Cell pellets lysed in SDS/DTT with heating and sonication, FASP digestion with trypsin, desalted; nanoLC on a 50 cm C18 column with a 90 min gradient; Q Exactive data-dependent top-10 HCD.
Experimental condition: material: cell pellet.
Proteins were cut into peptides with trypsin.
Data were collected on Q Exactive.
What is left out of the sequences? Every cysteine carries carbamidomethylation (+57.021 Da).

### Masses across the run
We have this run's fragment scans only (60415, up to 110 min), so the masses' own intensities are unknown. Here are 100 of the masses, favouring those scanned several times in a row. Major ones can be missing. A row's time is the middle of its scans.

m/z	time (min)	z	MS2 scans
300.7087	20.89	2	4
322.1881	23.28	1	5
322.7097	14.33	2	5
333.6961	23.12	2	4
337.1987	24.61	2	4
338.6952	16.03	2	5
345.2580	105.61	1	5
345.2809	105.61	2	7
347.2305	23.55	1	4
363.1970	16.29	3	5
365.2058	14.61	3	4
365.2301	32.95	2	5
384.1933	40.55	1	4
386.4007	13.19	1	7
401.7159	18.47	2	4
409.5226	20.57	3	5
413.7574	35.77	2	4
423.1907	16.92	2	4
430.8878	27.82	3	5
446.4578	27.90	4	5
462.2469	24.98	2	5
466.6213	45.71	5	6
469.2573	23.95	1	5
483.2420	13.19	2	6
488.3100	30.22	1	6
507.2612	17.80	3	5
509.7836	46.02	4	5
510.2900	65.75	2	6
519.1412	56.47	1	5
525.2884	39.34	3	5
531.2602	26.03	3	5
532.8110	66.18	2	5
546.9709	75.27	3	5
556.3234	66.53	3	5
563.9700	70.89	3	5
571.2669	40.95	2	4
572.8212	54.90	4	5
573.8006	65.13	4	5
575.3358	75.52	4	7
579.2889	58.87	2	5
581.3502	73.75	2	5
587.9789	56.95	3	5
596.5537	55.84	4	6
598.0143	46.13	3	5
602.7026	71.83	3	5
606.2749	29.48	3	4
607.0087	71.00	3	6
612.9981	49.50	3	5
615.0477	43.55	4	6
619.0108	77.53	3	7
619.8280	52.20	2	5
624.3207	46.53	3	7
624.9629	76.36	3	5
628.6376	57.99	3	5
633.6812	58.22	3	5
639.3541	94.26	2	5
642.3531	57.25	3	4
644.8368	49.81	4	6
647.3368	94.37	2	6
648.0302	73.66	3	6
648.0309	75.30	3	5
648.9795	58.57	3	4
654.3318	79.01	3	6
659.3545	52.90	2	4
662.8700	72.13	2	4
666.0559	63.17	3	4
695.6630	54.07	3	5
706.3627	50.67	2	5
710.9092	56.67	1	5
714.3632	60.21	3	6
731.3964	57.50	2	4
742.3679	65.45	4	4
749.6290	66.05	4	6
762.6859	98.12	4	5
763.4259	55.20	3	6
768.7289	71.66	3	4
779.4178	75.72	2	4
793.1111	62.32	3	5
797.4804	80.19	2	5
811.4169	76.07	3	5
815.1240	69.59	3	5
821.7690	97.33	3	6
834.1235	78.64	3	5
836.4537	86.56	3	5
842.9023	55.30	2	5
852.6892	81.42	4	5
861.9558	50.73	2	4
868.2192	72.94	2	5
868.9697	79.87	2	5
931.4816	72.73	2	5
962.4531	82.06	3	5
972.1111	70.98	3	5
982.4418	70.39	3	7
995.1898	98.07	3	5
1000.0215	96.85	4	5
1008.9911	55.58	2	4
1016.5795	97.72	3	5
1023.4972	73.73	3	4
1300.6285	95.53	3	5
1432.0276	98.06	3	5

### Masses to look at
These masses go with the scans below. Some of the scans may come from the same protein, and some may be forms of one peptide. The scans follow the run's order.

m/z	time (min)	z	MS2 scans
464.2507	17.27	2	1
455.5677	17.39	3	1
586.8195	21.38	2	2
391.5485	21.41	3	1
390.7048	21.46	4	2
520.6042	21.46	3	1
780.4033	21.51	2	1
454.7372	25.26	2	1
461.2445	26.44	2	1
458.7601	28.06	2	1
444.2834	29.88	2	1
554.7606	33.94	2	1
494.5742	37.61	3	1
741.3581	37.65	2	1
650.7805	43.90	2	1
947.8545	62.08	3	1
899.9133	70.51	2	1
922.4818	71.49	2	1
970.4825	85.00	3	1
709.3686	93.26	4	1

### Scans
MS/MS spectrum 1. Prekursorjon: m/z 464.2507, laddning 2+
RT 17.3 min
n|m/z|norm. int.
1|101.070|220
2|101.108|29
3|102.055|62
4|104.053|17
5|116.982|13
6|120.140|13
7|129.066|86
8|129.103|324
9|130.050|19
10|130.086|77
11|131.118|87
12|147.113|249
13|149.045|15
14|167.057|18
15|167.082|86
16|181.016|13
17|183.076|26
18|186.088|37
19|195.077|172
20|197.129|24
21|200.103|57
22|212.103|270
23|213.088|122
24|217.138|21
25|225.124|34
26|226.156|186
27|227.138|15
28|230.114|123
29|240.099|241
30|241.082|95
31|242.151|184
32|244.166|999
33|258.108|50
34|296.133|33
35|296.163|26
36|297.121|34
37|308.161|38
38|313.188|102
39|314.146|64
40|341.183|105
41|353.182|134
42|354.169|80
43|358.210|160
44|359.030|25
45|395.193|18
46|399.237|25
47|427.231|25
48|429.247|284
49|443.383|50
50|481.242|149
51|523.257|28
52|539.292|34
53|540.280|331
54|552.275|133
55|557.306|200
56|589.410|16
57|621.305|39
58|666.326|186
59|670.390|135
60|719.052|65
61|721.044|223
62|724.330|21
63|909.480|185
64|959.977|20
Marked peaks:
ion	m/z
y1	147.11
y2	244.17
y3	358.21
y4	429.25
y5	557.31
y6	670.39
b2	258.11
y1-H2O	129.10
y1-NH3	130.09
y2-H2O	226.16
y2-NH3	227.14
y3-NH3	341.18
y5-NH3	540.28
b2-H2O	240.10
b2-NH3	241.08
b3-H2O	353.18
b3-NH3	354.17
b4-H2O	481.24
b5-H2O	552.28
b6-H2O	666.33
a1	101.07
a2	230.11
int AN	186.09
int QA	200.10
int NP	212.10
int LQ	242.15
int LQA	313.19
int QAN	314.15
int LQAN	427.23
immonium K	101.11
immonium E	102.06
Candidates, best first:
* QELQANPK | 99%
Source protein: Tetratricopeptide repeat protein (TPHV1_20137, A0A0B7GXE6, Treponema phagedenis)

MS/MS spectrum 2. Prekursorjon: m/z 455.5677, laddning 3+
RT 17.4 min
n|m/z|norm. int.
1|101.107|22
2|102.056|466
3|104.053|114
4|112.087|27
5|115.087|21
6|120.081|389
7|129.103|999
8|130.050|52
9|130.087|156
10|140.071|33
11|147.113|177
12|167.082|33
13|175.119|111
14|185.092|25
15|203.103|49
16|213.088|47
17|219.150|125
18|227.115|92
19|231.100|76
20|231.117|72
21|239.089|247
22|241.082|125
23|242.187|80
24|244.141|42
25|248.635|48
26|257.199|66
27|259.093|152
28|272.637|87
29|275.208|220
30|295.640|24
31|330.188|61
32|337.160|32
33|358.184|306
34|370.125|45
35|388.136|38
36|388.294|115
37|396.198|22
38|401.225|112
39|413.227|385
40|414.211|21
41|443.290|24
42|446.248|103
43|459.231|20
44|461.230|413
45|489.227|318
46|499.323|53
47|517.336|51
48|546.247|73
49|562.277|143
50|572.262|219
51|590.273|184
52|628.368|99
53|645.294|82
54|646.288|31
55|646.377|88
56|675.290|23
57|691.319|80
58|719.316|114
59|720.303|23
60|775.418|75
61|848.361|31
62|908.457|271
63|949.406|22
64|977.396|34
Marked peaks:
ion	m/z
y1	147.11
y2	275.21
y3	388.29
y4	517.34
y5	646.38
y6	775.42
b2	244.14
b4	358.18
b5	489.23
b6	590.27
b6^2	295.64
b7	719.32
b8	848.36
b9	977.40
y1-H2O	129.10
y1-NH3	130.09
y2-H2O	257.20
y4-H2O	499.32
y5-H2O	628.37
b2-NH3	227.12
b6-H2O	572.26
a4	330.19
a5	461.23
a6	562.28
a7	691.32
a9	949.41
int EEE-H2O	370.13
int EEE	388.14
immonium K	101.11
immonium E	102.06
immonium M	104.05
immonium R-NH3	112.09
Candidates, best first:
* SRGGMTEEEIKK | 99%
Source protein: Lipoprotein (TPHV1_20209, A0A0B7GVU3, Treponema phagedenis)

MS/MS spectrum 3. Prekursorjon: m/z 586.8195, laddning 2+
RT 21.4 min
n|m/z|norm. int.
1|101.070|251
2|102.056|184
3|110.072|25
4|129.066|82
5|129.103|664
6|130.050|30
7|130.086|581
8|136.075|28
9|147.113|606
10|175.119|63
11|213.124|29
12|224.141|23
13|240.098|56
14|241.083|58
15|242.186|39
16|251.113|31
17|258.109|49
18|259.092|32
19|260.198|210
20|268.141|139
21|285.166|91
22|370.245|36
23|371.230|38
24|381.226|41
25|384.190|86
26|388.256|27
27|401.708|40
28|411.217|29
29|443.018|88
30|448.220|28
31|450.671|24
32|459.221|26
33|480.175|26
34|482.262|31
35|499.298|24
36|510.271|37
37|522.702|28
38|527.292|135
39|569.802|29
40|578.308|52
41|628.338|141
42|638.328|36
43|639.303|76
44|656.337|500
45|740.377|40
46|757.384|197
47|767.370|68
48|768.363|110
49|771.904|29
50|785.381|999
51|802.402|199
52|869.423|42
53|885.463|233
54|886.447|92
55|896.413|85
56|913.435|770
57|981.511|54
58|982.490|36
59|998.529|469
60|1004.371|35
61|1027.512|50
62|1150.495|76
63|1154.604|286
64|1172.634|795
Marked peaks:
ion	m/z
y1	147.11
y2	260.20
y3	388.26
b2	285.17
b4	527.29
b5	656.34
b6	785.38
b7	913.44
y1-H2O	129.10
y1-NH3	130.09
y2-H2O	242.19
y3-H2O	370.25
y3-NH3	371.23
y5-H2O	628.34
y6-H2O	757.38
b2-NH3	268.14
b3-NH3	381.23
b4-NH3	510.27
b5-H2O	638.33
b5-NH3	639.30
b6-H2O	767.37
b6-NH3	768.36
b6-H2O^2	384.19
b7-NH3	896.41
b7-H2O^2	448.22
a1	101.07
a4	499.30
precursor-NH3^2	578.31
precursor	1172.63
int EQ-H2O	240.10
int EE-H2O	241.08
int EQ	258.11
int EE	259.09
immonium E	102.06
Candidates, best first:
* QRIEEEQLK | 99%
Source protein: Lipoprotein (TPHV1_20209, A0A0B7GVU3, Treponema phagedenis)

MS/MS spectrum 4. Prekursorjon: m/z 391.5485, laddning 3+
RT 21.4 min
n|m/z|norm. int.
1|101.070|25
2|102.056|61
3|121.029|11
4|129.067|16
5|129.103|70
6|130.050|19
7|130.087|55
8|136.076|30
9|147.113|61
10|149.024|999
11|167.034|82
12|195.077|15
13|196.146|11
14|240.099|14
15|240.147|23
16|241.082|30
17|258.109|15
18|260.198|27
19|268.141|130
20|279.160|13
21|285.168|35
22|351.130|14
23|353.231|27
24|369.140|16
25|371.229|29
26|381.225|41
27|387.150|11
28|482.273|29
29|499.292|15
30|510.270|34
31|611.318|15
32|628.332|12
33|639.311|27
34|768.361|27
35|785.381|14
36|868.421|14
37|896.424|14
The same neutral mass as scan 3, at another charge and at about the same time. The peaks in common include scan 3's b2, b6, y1 and y2.
Marked peaks:
ion	m/z
y1	147.11
y2	260.20
b2	285.17
b6	785.38
y1-H2O	129.10
y1-NH3	130.09
y3-NH3	371.23
y4-H2O	499.29
y5-H2O	628.33
b2-NH3	268.14
b3-NH3	381.23
b4-NH3	510.27
b5-NH3	639.31
b6-NH3	768.36
b7-NH3	896.42
a1	101.07
int EEQ-H2O	369.14
int EEQ	387.15
immonium E	102.06
Candidates, best first:
* QRIEEEQLK | 99%
Source protein: Lipoprotein (TPHV1_20209, A0A0B7GVU3, Treponema phagedenis)

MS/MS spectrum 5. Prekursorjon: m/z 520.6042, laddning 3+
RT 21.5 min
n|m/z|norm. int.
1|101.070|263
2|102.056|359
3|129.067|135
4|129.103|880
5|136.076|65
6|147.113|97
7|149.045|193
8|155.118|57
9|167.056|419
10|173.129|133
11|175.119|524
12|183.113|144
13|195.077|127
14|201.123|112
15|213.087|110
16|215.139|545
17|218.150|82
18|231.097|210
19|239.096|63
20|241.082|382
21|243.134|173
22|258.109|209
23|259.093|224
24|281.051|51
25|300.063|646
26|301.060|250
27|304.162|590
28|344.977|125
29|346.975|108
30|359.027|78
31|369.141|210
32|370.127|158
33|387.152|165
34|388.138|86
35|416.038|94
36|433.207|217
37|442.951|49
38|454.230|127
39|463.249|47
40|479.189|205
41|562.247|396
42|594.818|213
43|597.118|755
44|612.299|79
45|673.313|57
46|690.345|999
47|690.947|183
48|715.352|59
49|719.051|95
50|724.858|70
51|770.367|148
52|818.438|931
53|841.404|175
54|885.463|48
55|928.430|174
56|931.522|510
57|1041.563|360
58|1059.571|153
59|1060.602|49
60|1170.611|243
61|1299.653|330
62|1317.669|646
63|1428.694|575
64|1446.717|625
Marked peaks:
ion	m/z
y1	175.12
y2	304.16
y3	433.21
y4	562.25
y5	690.35
y6	818.44
y7	931.52
y8	1059.57
y9^2	594.82
y10	1317.67
y11	1446.72
b2	243.13
y5-NH3	673.31
y8-H2O	1041.56
y9-H2O	1170.61
y10-H2O	1299.65
y11-H2O	1428.69
y11-NH3^2	715.35
a2	215.14
int EE-CO	231.10
int EE-H2O	241.08
int EQ	258.11
int EE	259.09
int EEQ-H2O	369.14
int EEE-H2O	370.13
int EEQ	387.15
int EEE	388.14
immonium Q	101.07
immonium E	102.06
Candidates, best first:
* IEEEQLKKEEER | 99%
Source protein: Lipoprotein (TPHV1_20209, A0A0B7GVU3, Treponema phagedenis)
Probably co-isolated: LSAGTSAGYSK, charge 2, m/z 521.27; its peaks: y1 147.11, b2 201.12, y4 454.23, y6 612.30, y8 770.37, y9 841.40

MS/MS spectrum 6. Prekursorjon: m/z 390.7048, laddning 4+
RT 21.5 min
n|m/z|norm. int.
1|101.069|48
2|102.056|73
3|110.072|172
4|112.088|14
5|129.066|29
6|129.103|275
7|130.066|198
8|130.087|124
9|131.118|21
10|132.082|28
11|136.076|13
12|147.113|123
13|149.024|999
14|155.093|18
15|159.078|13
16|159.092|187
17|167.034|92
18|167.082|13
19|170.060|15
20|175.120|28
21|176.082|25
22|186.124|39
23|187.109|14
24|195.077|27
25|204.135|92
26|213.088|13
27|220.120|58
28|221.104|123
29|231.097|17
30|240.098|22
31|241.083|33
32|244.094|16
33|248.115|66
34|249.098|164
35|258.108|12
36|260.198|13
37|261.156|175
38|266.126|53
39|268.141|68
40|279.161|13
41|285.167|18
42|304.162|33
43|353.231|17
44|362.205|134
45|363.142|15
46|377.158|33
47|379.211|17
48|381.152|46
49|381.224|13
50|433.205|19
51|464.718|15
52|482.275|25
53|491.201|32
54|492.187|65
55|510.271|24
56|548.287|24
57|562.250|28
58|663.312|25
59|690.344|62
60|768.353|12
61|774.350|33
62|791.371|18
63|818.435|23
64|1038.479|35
The same neutral mass as scan 5, in a different charge state and at about the same time. Shared peaks include scan 5's y1, y2, y3, y4, y5 and y6.
Marked peaks:
ion	m/z
y1	175.12
y2	304.16
y3	433.21
y4	562.25
y5	690.34
y6	818.44
immonium E	102.06
immonium R-NH3	112.09
Candidates, best first:
* IEEEQLKKEEER | 90%
Source protein: Lipoprotein (TPHV1_20209, A0A0B7GVU3, Treponema phagedenis)

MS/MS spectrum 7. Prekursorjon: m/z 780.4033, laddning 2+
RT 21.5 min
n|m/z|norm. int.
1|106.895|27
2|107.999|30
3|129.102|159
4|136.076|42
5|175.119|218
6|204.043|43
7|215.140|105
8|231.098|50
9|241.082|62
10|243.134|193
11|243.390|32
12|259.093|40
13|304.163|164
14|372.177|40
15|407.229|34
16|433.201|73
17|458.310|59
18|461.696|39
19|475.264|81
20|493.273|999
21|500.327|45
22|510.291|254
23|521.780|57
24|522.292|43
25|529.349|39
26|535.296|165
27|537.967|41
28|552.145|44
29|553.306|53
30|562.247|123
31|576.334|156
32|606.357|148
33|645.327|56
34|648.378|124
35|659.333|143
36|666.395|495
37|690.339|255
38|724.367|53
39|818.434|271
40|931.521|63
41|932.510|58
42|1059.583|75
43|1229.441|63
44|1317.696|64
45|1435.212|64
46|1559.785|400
Same neutral mass as scan 5, at another charge and at about the same time. Shared peaks include that scan's y1, y2, y3, y4, y5, y6, y7 and y8.
Marked peaks:
ion	m/z
y1	175.12
y2	304.16
y3	433.20
y4	562.25
y5	690.34
y6	818.43
y7	931.52
y8	1059.58
y10^2	659.33
b2	243.13
b3	372.18
y8-NH3^2	521.78
a2	215.14
precursor	1559.79
Candidates, best first:
* IEEEQLKKEEER | 99%
Source protein: Lipoprotein (TPHV1_20209, A0A0B7GVU3, Treponema phagedenis)

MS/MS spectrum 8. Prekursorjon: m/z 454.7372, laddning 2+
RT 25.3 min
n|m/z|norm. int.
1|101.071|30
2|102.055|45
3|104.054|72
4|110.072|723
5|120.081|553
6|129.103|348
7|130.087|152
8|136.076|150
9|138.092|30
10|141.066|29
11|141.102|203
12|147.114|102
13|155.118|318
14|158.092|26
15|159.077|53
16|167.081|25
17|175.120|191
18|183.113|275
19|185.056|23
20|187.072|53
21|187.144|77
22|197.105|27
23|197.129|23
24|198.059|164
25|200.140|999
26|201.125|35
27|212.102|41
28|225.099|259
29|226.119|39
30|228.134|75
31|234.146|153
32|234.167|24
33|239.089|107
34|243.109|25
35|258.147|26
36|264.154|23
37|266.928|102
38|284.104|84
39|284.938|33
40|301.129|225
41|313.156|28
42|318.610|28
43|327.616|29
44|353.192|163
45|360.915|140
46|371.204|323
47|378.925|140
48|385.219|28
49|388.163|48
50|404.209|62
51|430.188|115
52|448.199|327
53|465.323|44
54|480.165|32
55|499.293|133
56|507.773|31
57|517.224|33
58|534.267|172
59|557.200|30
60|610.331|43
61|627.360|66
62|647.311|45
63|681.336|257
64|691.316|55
Marked peaks:
ion	m/z
y1	147.11
y2	234.15
y3	371.20
y4	534.27
y5	681.34
b2	228.13
y1-H2O	129.10
y1-NH3	130.09
y3-H2O	353.19
a2	200.14
int HS-CO	197.11
int HS	225.10
int YH	301.13
int YHS	388.16
int FYH	448.20
immonium H	110.07
immonium F	120.08
immonium Y	136.08
Candidates, best first:
* NIFYHSK | 98%
Source protein: Arginine deiminase (arcA, A0AAE6IX00, Treponema phagedenis)

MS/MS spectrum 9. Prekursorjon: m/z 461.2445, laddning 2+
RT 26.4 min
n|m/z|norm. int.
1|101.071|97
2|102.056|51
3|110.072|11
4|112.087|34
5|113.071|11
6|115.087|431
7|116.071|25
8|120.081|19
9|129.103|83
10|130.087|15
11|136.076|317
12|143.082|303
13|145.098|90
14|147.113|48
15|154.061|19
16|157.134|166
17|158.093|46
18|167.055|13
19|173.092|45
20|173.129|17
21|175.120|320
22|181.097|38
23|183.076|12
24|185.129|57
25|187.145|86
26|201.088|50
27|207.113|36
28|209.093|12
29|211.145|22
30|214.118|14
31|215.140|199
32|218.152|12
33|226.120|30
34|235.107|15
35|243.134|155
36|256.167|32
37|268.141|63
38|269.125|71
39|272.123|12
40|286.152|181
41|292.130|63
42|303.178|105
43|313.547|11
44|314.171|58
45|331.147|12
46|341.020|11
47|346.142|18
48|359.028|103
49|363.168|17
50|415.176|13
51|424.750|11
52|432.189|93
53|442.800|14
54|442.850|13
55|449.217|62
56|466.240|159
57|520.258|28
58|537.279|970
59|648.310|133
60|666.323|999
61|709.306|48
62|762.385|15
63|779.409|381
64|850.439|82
Marked peaks:
ion	m/z
y1	175.12
y2	303.18
y3	466.24
y4	537.28
y5	666.32
y6	779.41
y7	850.44
b2	143.08
b3	256.17
y1-NH3	158.09
y2-NH3	286.15
y3-NH3	449.22
y4-NH3	520.26
y5-H2O	648.31
y6-NH3	762.39
a2	115.09
int AL-CO	157.13
int EA-CO	173.09
int EA-H2O	183.08
int AL	185.13
int EA	201.09
int AY-CO	207.11
int LE-CO	215.14
int AY	235.11
int LE	243.13
int YQ	292.13
int ALE	314.17
int AYQ	363.17
immonium Q	101.07
immonium E	102.06
immonium R-NH3	112.09
immonium Y	136.08
Candidates, best first:
* AALEAYQR | 99%
Source protein: Tetratricopeptide repeat protein (TPHV1_20137, A0A0B7GXE6, Treponema phagedenis)

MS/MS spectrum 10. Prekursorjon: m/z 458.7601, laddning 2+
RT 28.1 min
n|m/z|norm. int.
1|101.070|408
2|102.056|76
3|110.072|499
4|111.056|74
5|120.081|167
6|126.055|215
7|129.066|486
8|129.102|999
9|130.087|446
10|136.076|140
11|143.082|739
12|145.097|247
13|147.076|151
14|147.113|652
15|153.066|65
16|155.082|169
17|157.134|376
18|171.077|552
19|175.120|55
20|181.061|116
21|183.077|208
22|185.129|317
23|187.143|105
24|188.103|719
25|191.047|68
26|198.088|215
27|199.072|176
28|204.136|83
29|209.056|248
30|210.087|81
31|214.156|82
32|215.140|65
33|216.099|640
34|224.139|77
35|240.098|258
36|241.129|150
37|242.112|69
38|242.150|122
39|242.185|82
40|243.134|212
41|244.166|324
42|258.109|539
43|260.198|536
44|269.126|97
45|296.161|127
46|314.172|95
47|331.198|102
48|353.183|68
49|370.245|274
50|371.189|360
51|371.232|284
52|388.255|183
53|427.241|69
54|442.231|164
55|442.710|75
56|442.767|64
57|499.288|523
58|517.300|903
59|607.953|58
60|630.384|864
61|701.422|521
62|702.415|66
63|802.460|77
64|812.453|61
Marked peaks:
ion	m/z
y1	147.11
y2	260.20
y3	388.26
y4	517.30
y5	630.38
y6	701.42
b2	216.10
y1-H2O	129.10
y1-NH3	130.09
y2-H2O	242.19
y3-H2O	370.25
y3-NH3	371.23
y4-H2O	499.29
b2-H2O	198.09
b2-NH3	199.07
b3-H2O	269.13
a2	188.10
int AI-CO	157.13
int AI	185.13
int QL-CO	214.16
int IE-CO	215.14
int EQ-H2O	240.10
int QL	242.15
int IE	243.13
int EQ	258.11
int AIE-H2O	296.16
int AIE	314.17
int AIEQ	442.23
immonium Q	101.07
immonium E	102.06
Candidates, best first:
* NTAIEQLK | 98%
Source protein: Lipoprotein (TPHV1_20209, A0A0B7GVU3, Treponema phagedenis)

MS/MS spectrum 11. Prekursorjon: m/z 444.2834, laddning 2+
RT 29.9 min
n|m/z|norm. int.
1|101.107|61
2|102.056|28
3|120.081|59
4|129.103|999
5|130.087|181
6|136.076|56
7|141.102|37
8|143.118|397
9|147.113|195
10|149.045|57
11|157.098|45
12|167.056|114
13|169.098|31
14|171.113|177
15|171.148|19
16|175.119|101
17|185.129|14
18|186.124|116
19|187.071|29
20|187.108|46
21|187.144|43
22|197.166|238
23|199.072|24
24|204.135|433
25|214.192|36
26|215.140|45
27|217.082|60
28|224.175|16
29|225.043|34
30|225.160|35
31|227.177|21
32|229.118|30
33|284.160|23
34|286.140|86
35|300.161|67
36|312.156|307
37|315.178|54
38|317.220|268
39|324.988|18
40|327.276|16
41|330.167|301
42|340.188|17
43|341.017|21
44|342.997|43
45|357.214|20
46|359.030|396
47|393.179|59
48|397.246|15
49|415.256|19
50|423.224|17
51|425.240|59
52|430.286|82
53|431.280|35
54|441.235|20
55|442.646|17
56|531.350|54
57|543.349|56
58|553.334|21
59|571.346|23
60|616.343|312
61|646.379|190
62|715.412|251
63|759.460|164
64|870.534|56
Marked peaks:
ion	m/z
y1	147.11
y2	204.14
y3	317.22
y5	531.35
y6	646.38
y7	759.46
b3	357.21
b5	571.35
y1-H2O	129.10
y1-NH3	130.09
y2-H2O	186.12
y2-NH3	187.11
y6-NH3^2	315.18
b2-H2O	224.18
b2-NH3	225.16
b3-NH3	340.19
b4-NH3	441.24
b5-H2O	553.33
a1	101.11
a2	214.19
a5	543.35
int IDT-H2O	312.16
int IDT	330.17
Candidates, best first:
* KIDTLLGK | 99%
Source protein: Lipoprotein (TPHV1_20209, A0A0B7GVU3, Treponema phagedenis)

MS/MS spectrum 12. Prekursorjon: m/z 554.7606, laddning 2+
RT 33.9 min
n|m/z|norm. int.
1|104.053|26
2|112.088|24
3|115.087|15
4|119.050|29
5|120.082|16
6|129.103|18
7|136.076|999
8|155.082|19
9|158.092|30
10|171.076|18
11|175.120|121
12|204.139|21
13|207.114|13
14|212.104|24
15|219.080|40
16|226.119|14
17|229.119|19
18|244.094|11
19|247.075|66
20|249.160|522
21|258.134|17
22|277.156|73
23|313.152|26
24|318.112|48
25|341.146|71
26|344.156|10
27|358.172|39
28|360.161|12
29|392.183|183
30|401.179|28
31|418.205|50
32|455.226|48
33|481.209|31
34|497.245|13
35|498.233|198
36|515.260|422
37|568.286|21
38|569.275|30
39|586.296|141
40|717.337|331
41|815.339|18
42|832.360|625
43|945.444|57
Marked peaks:
ion	m/z
y1	175.12
y4	418.21
y5	515.26
y5^2	258.13
y6	586.30
y7	717.34
y8	832.36
y9	945.44
b2	277.16
b3	392.18
y1-NH3	158.09
y3-NH3	344.16
y4-NH3	401.18
y5-H2O	497.25
y5-NH3	498.23
y6-H2O	568.29
y6-NH3	569.28
y8-NH3	815.34
a2	249.16
int PG	155.08
int PGG	212.10
int DM-CO	219.08
int APG	226.12
int ID	229.12
int GGE	244.09
int DM	247.08
int DMA	318.11
int PGGE	341.15
int IDM	360.16
immonium M	104.05
immonium R-NH3	112.09
immonium Y	136.08
Candidates, best first:
* YIDMAPGGER | 99%
Source protein: Tetratricopeptide repeat protein (TPHV1_20137, A0A0B7GXE6, Treponema phagedenis)

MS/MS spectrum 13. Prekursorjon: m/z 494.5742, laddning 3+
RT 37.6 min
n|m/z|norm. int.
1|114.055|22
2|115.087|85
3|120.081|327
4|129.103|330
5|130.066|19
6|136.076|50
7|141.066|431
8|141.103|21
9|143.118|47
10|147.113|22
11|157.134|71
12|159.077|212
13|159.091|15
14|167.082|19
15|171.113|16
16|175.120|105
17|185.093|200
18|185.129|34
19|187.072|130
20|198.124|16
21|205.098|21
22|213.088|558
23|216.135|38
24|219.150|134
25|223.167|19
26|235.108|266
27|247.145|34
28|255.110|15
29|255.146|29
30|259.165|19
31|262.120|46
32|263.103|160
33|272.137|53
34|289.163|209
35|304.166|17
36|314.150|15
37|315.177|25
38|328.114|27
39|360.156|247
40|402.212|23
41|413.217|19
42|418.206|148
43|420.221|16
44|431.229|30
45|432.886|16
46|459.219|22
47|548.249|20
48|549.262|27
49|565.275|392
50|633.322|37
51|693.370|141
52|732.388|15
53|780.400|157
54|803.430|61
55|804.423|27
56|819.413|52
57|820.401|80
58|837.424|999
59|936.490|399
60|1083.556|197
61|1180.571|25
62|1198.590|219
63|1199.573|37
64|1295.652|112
Marked peaks:
ion	m/z
y1	175.12
y2	289.16
y3	418.21
y4	565.28
y5	693.37
y6	780.40
y7	837.42
y8	936.49
y9	1083.56
y10	1198.59
y11	1295.65
b2	187.07
b9^2	459.22
y2-NH3	272.14
y4-NH3	548.25
y7-H2O	819.41
y7-NH3	820.40
y10-H2O	1180.57
a2	159.08
int DP-CO	185.09
int SK-H2O	198.12
int DP	213.09
int SK	216.14
int FV-CO	219.15
int DF-CO	235.11
int FV	247.15
int DF	263.10
int FVG	304.17
int DPD	328.11
int PDF	360.16
immonium F	120.08
Candidates, best first:
* ADPDFVGSKFENR | 99%
Source protein: Lipoprotein (TPHV1_20209, A0A0B7GVU3, Treponema phagedenis)

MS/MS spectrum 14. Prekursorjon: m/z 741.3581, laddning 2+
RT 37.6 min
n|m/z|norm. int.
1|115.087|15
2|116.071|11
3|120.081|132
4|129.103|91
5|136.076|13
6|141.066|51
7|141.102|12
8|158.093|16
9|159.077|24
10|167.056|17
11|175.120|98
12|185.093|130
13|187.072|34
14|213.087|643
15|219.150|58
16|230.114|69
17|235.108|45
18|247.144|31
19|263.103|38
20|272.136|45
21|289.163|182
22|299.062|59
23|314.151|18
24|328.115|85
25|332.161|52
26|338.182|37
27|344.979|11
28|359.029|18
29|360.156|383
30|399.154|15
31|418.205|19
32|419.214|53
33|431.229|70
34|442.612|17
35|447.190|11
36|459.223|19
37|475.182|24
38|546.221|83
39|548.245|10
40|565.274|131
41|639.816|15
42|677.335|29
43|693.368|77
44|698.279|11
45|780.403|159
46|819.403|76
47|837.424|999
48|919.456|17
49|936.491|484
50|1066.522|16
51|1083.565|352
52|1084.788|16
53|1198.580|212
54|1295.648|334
The same neutral mass as scan 13, in a different charge state and at about the same time. Recurring here: scan 13's y4, y5, y6, y7, y8, y9, y10 and y11.
Marked peaks:
ion	m/z
y1	175.12
y2	289.16
y3	418.21
y4	565.27
y5	693.37
y6	780.40
y7	837.42
y7^2	419.21
y8	936.49
y9	1083.57
y10	1198.58
y11	1295.65
b2	187.07
b4	399.15
b5	546.22
b9^2	459.22
y1-NH3	158.09
y2-NH3	272.14
y4-NH3	548.25
y11-NH3^2	639.82
a2	159.08
int DP-CO	185.09
int DP	213.09
int FV-CO	219.15
int DF-CO	235.11
int FV	247.14
int DF	263.10
int DPD	328.12
int PDF	360.16
int DPDF	475.18
immonium F	120.08
Candidates, best first:
* ADPDFVGSKFENR | 99%
Source protein: Lipoprotein (TPHV1_20209, A0A0B7GVU3, Treponema phagedenis)

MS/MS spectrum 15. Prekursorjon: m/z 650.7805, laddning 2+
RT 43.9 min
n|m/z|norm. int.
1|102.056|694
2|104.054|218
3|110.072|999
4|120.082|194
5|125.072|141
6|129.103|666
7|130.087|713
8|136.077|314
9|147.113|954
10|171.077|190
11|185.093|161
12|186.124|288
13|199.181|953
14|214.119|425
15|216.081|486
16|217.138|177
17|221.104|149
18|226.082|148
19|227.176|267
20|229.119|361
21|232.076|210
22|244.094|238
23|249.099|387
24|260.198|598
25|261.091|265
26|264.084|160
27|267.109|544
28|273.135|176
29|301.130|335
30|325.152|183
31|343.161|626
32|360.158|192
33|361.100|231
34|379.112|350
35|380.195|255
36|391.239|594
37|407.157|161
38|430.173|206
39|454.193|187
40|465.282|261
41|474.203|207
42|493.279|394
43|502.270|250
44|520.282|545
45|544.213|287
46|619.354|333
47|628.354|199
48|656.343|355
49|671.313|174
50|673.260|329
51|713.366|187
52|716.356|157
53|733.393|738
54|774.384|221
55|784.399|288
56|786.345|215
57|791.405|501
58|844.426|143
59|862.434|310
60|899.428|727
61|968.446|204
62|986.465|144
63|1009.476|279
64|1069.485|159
Marked peaks:
ion	m/z
y6	791.41
y8	1009.48
b3	379.11
y2-H2O	244.09
y6-NH3	774.38
b3-H2O	361.10
a2	264.08
immonium E	102.06
immonium M	104.05
immonium Y	136.08
Candidates, best first:
* CMSMPLYREN | 70%
Source protein: Arginine deiminase (arcA, A0AAE6IX00, Treponema phagedenis), if the peptide is right
Probably co-isolated: LLEHYGADSTENVEMIK, charge 3, m/z 650.32; its peaks: y1 147.11, b2 227.18, y2 260.20, y3 391.24, b4 493.28, y4 520.28, b5 656.34, b6 713.37, y6 733.39, b7 784.40, y7 862.43, b8 899.43

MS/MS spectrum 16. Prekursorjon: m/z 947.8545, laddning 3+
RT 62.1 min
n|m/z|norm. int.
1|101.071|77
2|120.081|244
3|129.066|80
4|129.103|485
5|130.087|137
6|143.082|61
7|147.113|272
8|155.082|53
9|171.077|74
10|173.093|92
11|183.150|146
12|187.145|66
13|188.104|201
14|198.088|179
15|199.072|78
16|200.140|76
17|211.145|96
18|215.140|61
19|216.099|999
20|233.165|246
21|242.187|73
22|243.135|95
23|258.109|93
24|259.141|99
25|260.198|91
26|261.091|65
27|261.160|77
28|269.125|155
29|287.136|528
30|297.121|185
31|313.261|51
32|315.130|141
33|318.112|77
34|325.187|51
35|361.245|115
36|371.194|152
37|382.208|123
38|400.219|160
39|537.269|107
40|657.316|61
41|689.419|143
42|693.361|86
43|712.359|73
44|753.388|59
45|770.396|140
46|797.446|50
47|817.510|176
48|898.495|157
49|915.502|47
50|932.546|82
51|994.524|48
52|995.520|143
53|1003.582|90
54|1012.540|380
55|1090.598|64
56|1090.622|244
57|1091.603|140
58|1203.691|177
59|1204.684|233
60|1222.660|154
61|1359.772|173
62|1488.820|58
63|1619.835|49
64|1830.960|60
Compared with scan 10, this peptide measures about 1925.04 Da heavier. Recurring here: scan 10's b2, y1 and y2.
Marked peaks:
ion	m/z
y1	147.11
y2	260.20
y3	361.25
y6	689.42
y7	817.51
y8	932.55
y9	1003.58
y10	1090.62
y11	1203.69
y13	1359.77
y14	1488.82
y15	1619.84
y17^2	915.50
b2	216.10
b3	287.14
b4	400.22
b6	657.32
b7	770.40
b8	898.50
b9	1012.54
b11	1222.66
y1-H2O	129.10
y1-NH3	130.09
y2-H2O	242.19
b2-H2O	198.09
b2-NH3	199.07
b3-H2O	269.13
b4-H2O	382.21
b7-NH3	753.39
b9-H2O	994.52
b9-NH3	995.52
b10-H2O	1091.60
b11-H2O	1204.68
a2	188.10
a3	259.14
int TA-H2O	155.08
int TA	173.09
int PI-CO	183.15
int TI-CO	187.15
int PI	211.15
int TI	215.14
int IE	243.14
int EQ	258.11
int ME	261.09
int MEG	318.11
int NPI	325.19
int IEQ	371.19
immonium Q	101.07
Candidates, best first:
* NTAIEQLKNPIMEGVLSADKNTITIK | 99%
Source protein: Lipoprotein (TPHV1_20209, A0A0B7GVU3, Treponema phagedenis)

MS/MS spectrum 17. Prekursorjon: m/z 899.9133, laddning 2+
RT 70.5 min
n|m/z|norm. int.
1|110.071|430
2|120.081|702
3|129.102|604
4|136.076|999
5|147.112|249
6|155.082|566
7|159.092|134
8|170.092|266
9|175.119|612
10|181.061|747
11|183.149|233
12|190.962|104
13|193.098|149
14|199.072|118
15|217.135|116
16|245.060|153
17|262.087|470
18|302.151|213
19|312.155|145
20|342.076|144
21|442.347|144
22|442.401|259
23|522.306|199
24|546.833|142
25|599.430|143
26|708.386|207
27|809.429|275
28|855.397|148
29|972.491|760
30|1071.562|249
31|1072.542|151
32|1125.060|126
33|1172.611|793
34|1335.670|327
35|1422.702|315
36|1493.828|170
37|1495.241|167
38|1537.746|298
Marked peaks:
ion	m/z
y1	175.12
y4	522.31
y5	708.39
y6	809.43
y7	972.49
y8	1071.56
y9	1172.61
y10	1335.67
y11	1422.70
y12	1537.75
b2	262.09
b2-NH3	245.06
immonium F	120.08
immonium Y	136.08
immonium W	159.09
Candidates, best first:
* NM[Oxidation]DSYTVYTWSLFR | 99%
Source protein: Tetratricopeptide repeat protein (TPHV1_20137, A0A0B7GXE6, Treponema phagedenis)

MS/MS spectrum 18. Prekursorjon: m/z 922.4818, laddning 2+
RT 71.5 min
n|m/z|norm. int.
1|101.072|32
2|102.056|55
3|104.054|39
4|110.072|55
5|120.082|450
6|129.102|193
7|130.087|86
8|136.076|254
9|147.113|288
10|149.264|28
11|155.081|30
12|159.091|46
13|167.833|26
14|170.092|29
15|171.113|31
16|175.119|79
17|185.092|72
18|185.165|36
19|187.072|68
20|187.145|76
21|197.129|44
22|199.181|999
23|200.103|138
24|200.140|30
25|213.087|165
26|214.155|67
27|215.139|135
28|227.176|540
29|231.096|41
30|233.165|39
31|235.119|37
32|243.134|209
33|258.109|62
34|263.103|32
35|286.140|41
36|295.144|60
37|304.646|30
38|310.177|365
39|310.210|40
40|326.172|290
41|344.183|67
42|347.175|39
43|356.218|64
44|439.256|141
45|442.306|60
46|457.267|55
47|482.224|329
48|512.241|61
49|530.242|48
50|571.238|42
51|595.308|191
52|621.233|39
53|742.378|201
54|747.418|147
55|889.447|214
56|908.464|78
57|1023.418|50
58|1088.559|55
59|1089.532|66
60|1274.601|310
Marked peaks:
ion	m/z
y1	147.11
y2	310.18
y4	482.22
y5	595.31
y6	742.38
y7	889.45
y11	1274.60
b2	227.18
b3	356.22
b4	457.27
y1-H2O	129.10
y1-NH3	130.09
b4-H2O	439.26
a2	199.18
int LG	171.11
int GE	187.07
int TL-CO	187.15
int TL-H2O	197.13
int AQ	200.10
int ET-H2O	213.09
int TL	215.14
int ET	231.10
int IE	243.13
int GEA	258.11
int LGD	286.14
int FF	295.14
int IET-H2O	326.17
int IET	344.18
int AQF	347.18
immonium Q	101.07
immonium E	102.06
immonium F	120.08
immonium Y	136.08
Candidates, best first:
* IIETLGEAQFFLGDYK | 99%
Source protein: Tetratricopeptide repeat protein (TPHV1_20137, A0A0B7GXE6, Treponema phagedenis)

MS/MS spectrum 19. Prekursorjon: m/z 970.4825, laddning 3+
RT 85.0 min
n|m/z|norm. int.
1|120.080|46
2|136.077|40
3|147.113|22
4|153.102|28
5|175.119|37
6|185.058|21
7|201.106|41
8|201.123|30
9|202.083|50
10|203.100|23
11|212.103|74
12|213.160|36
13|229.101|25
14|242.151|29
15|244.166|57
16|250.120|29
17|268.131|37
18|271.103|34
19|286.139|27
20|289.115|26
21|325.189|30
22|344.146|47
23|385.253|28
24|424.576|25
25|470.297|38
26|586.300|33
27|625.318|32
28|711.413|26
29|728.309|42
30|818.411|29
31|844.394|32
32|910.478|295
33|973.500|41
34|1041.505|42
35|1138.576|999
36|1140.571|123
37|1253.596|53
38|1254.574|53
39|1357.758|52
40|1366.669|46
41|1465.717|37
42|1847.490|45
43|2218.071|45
Marked peaks:
ion	m/z
y1	175.12
y4	586.30
y7	910.48
y8	1041.51
y9	1138.58
y10	1253.60
y11	1366.67
b2	202.08
b3	289.12
b8	844.39
b2-NH3	185.06
b3-H2O	271.10
b7-NH3	728.31
int PM-CO	201.11
int SL	201.12
int PN	212.10
int LV	213.16
int PM	229.10
int PST-H2O	268.13
int PST	286.14
int PNL	325.19
int LDD	344.15
immonium F	120.08
immonium Y	136.08
Candidates, best first:
* SNSLDDLVSDPSTLVLDPMPNLYFTR | 90%
Source protein: Arginine deiminase (arcA, A0AAE6IX00, Treponema phagedenis)

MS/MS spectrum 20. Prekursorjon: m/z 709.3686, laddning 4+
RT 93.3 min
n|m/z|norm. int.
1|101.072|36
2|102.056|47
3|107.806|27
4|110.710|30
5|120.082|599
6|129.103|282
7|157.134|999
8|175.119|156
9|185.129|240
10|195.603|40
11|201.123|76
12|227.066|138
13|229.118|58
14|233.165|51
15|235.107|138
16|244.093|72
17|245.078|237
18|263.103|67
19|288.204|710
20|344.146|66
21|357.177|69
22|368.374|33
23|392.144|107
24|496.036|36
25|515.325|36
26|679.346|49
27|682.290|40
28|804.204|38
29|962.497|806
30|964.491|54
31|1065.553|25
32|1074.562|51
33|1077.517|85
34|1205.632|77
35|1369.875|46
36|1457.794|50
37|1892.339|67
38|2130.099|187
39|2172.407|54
Marked peaks:
ion	m/z
y1	175.12
y2	288.20
y5	679.35
y8	962.50
y9	1077.52
y10	1205.63
b2	185.13
a2	157.13
int DI-CO	201.12
int ED-H2O	227.07
int DI	229.12
int DF-CO	235.11
int QD	244.09
int ED	245.08
int DF	263.10
int LDD	344.15
int IQD	357.18
int EDF	392.14
immonium Q	101.07
immonium E	102.06
immonium F	120.08
Candidates, best first:
* AIEDFIQDILDDIKKDPSVFEDIR | 90%
Source protein: Lipoprotein (TPHV1_20209, A0A0B7GVU3, Treponema phagedenis)

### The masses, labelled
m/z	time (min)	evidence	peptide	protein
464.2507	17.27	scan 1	QELQANPK	Tetratricopeptide repeat protein (A0A0B7GXE6)
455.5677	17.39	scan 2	SRGGMTEEEIKK	Lipoprotein (A0A0B7GVU3)
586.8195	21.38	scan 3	QRIEEEQLK	Lipoprotein (A0A0B7GVU3)
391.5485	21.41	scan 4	QRIEEEQLK	Lipoprotein (A0A0B7GVU3)
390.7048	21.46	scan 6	IEEEQLKKEEER	Lipoprotein (A0A0B7GVU3)
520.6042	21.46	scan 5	IEEEQLKKEEER	Lipoprotein (A0A0B7GVU3)
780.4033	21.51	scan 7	IEEEQLKKEEER	Lipoprotein (A0A0B7GVU3)
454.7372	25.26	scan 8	NIFYHSK	arcA
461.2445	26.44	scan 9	AALEAYQR	Tetratricopeptide repeat protein (A0A0B7GXE6)
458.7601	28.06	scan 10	NTAIEQLK	Lipoprotein (A0A0B7GVU3)
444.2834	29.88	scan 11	KIDTLLGK	Lipoprotein (A0A0B7GVU3)
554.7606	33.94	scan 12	YIDMAPGGER	Tetratricopeptide repeat protein (A0A0B7GXE6)
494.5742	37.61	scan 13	ADPDFVGSKFENR	Lipoprotein (A0A0B7GVU3)
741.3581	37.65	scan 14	ADPDFVGSKFENR	Lipoprotein (A0A0B7GVU3)
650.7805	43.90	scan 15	CMSMPLYREN (uncertain)	arcA, if the peptide is right
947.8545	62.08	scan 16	NTAIEQLKNPIMEGVLSADKNTITIK	Lipoprotein (A0A0B7GVU3)
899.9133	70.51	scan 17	NM[Oxidation]DSYTVYTWSLFR	Tetratricopeptide repeat protein (A0A0B7GXE6)
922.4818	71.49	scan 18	IIETLGEAQFFLGDYK	Tetratricopeptide repeat protein (A0A0B7GXE6)
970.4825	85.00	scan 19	SNSLDDLVSDPSTLVLDPMPNLYFTR	arcA
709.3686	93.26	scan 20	AIEDFIQDILDDIKKDPSVFEDIR	Lipoprotein (A0A0B7GVU3)

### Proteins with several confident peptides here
- Scans 1, 9, 12, 17 and 18: 5 peptides of Tetratricopeptide repeat protein (TPHV1_20137, A0A0B7GXE6, Treponema phagedenis). These scans cover residues 64-85, 108-123, 132-141 and 195-202 of its 221 residues.
- Scans 2, 3, 4, 5, 6, 7, 10, 11, 13, 14, 16 and 20: 8 peptides of Lipoprotein (TPHV1_20209, A0A0B7GVU3, Treponema phagedenis). These scans cover residues 39-52, 59-66, 72-84 and 166-227 of its 248 residues.
- Scans 8 and 19: 2 peptides of Arginine deiminase (arcA, A0AAE6IX00, Treponema phagedenis). These scans cover residues 136-161 and 246-252 of its 407 residues. Scan 15 may belong here too.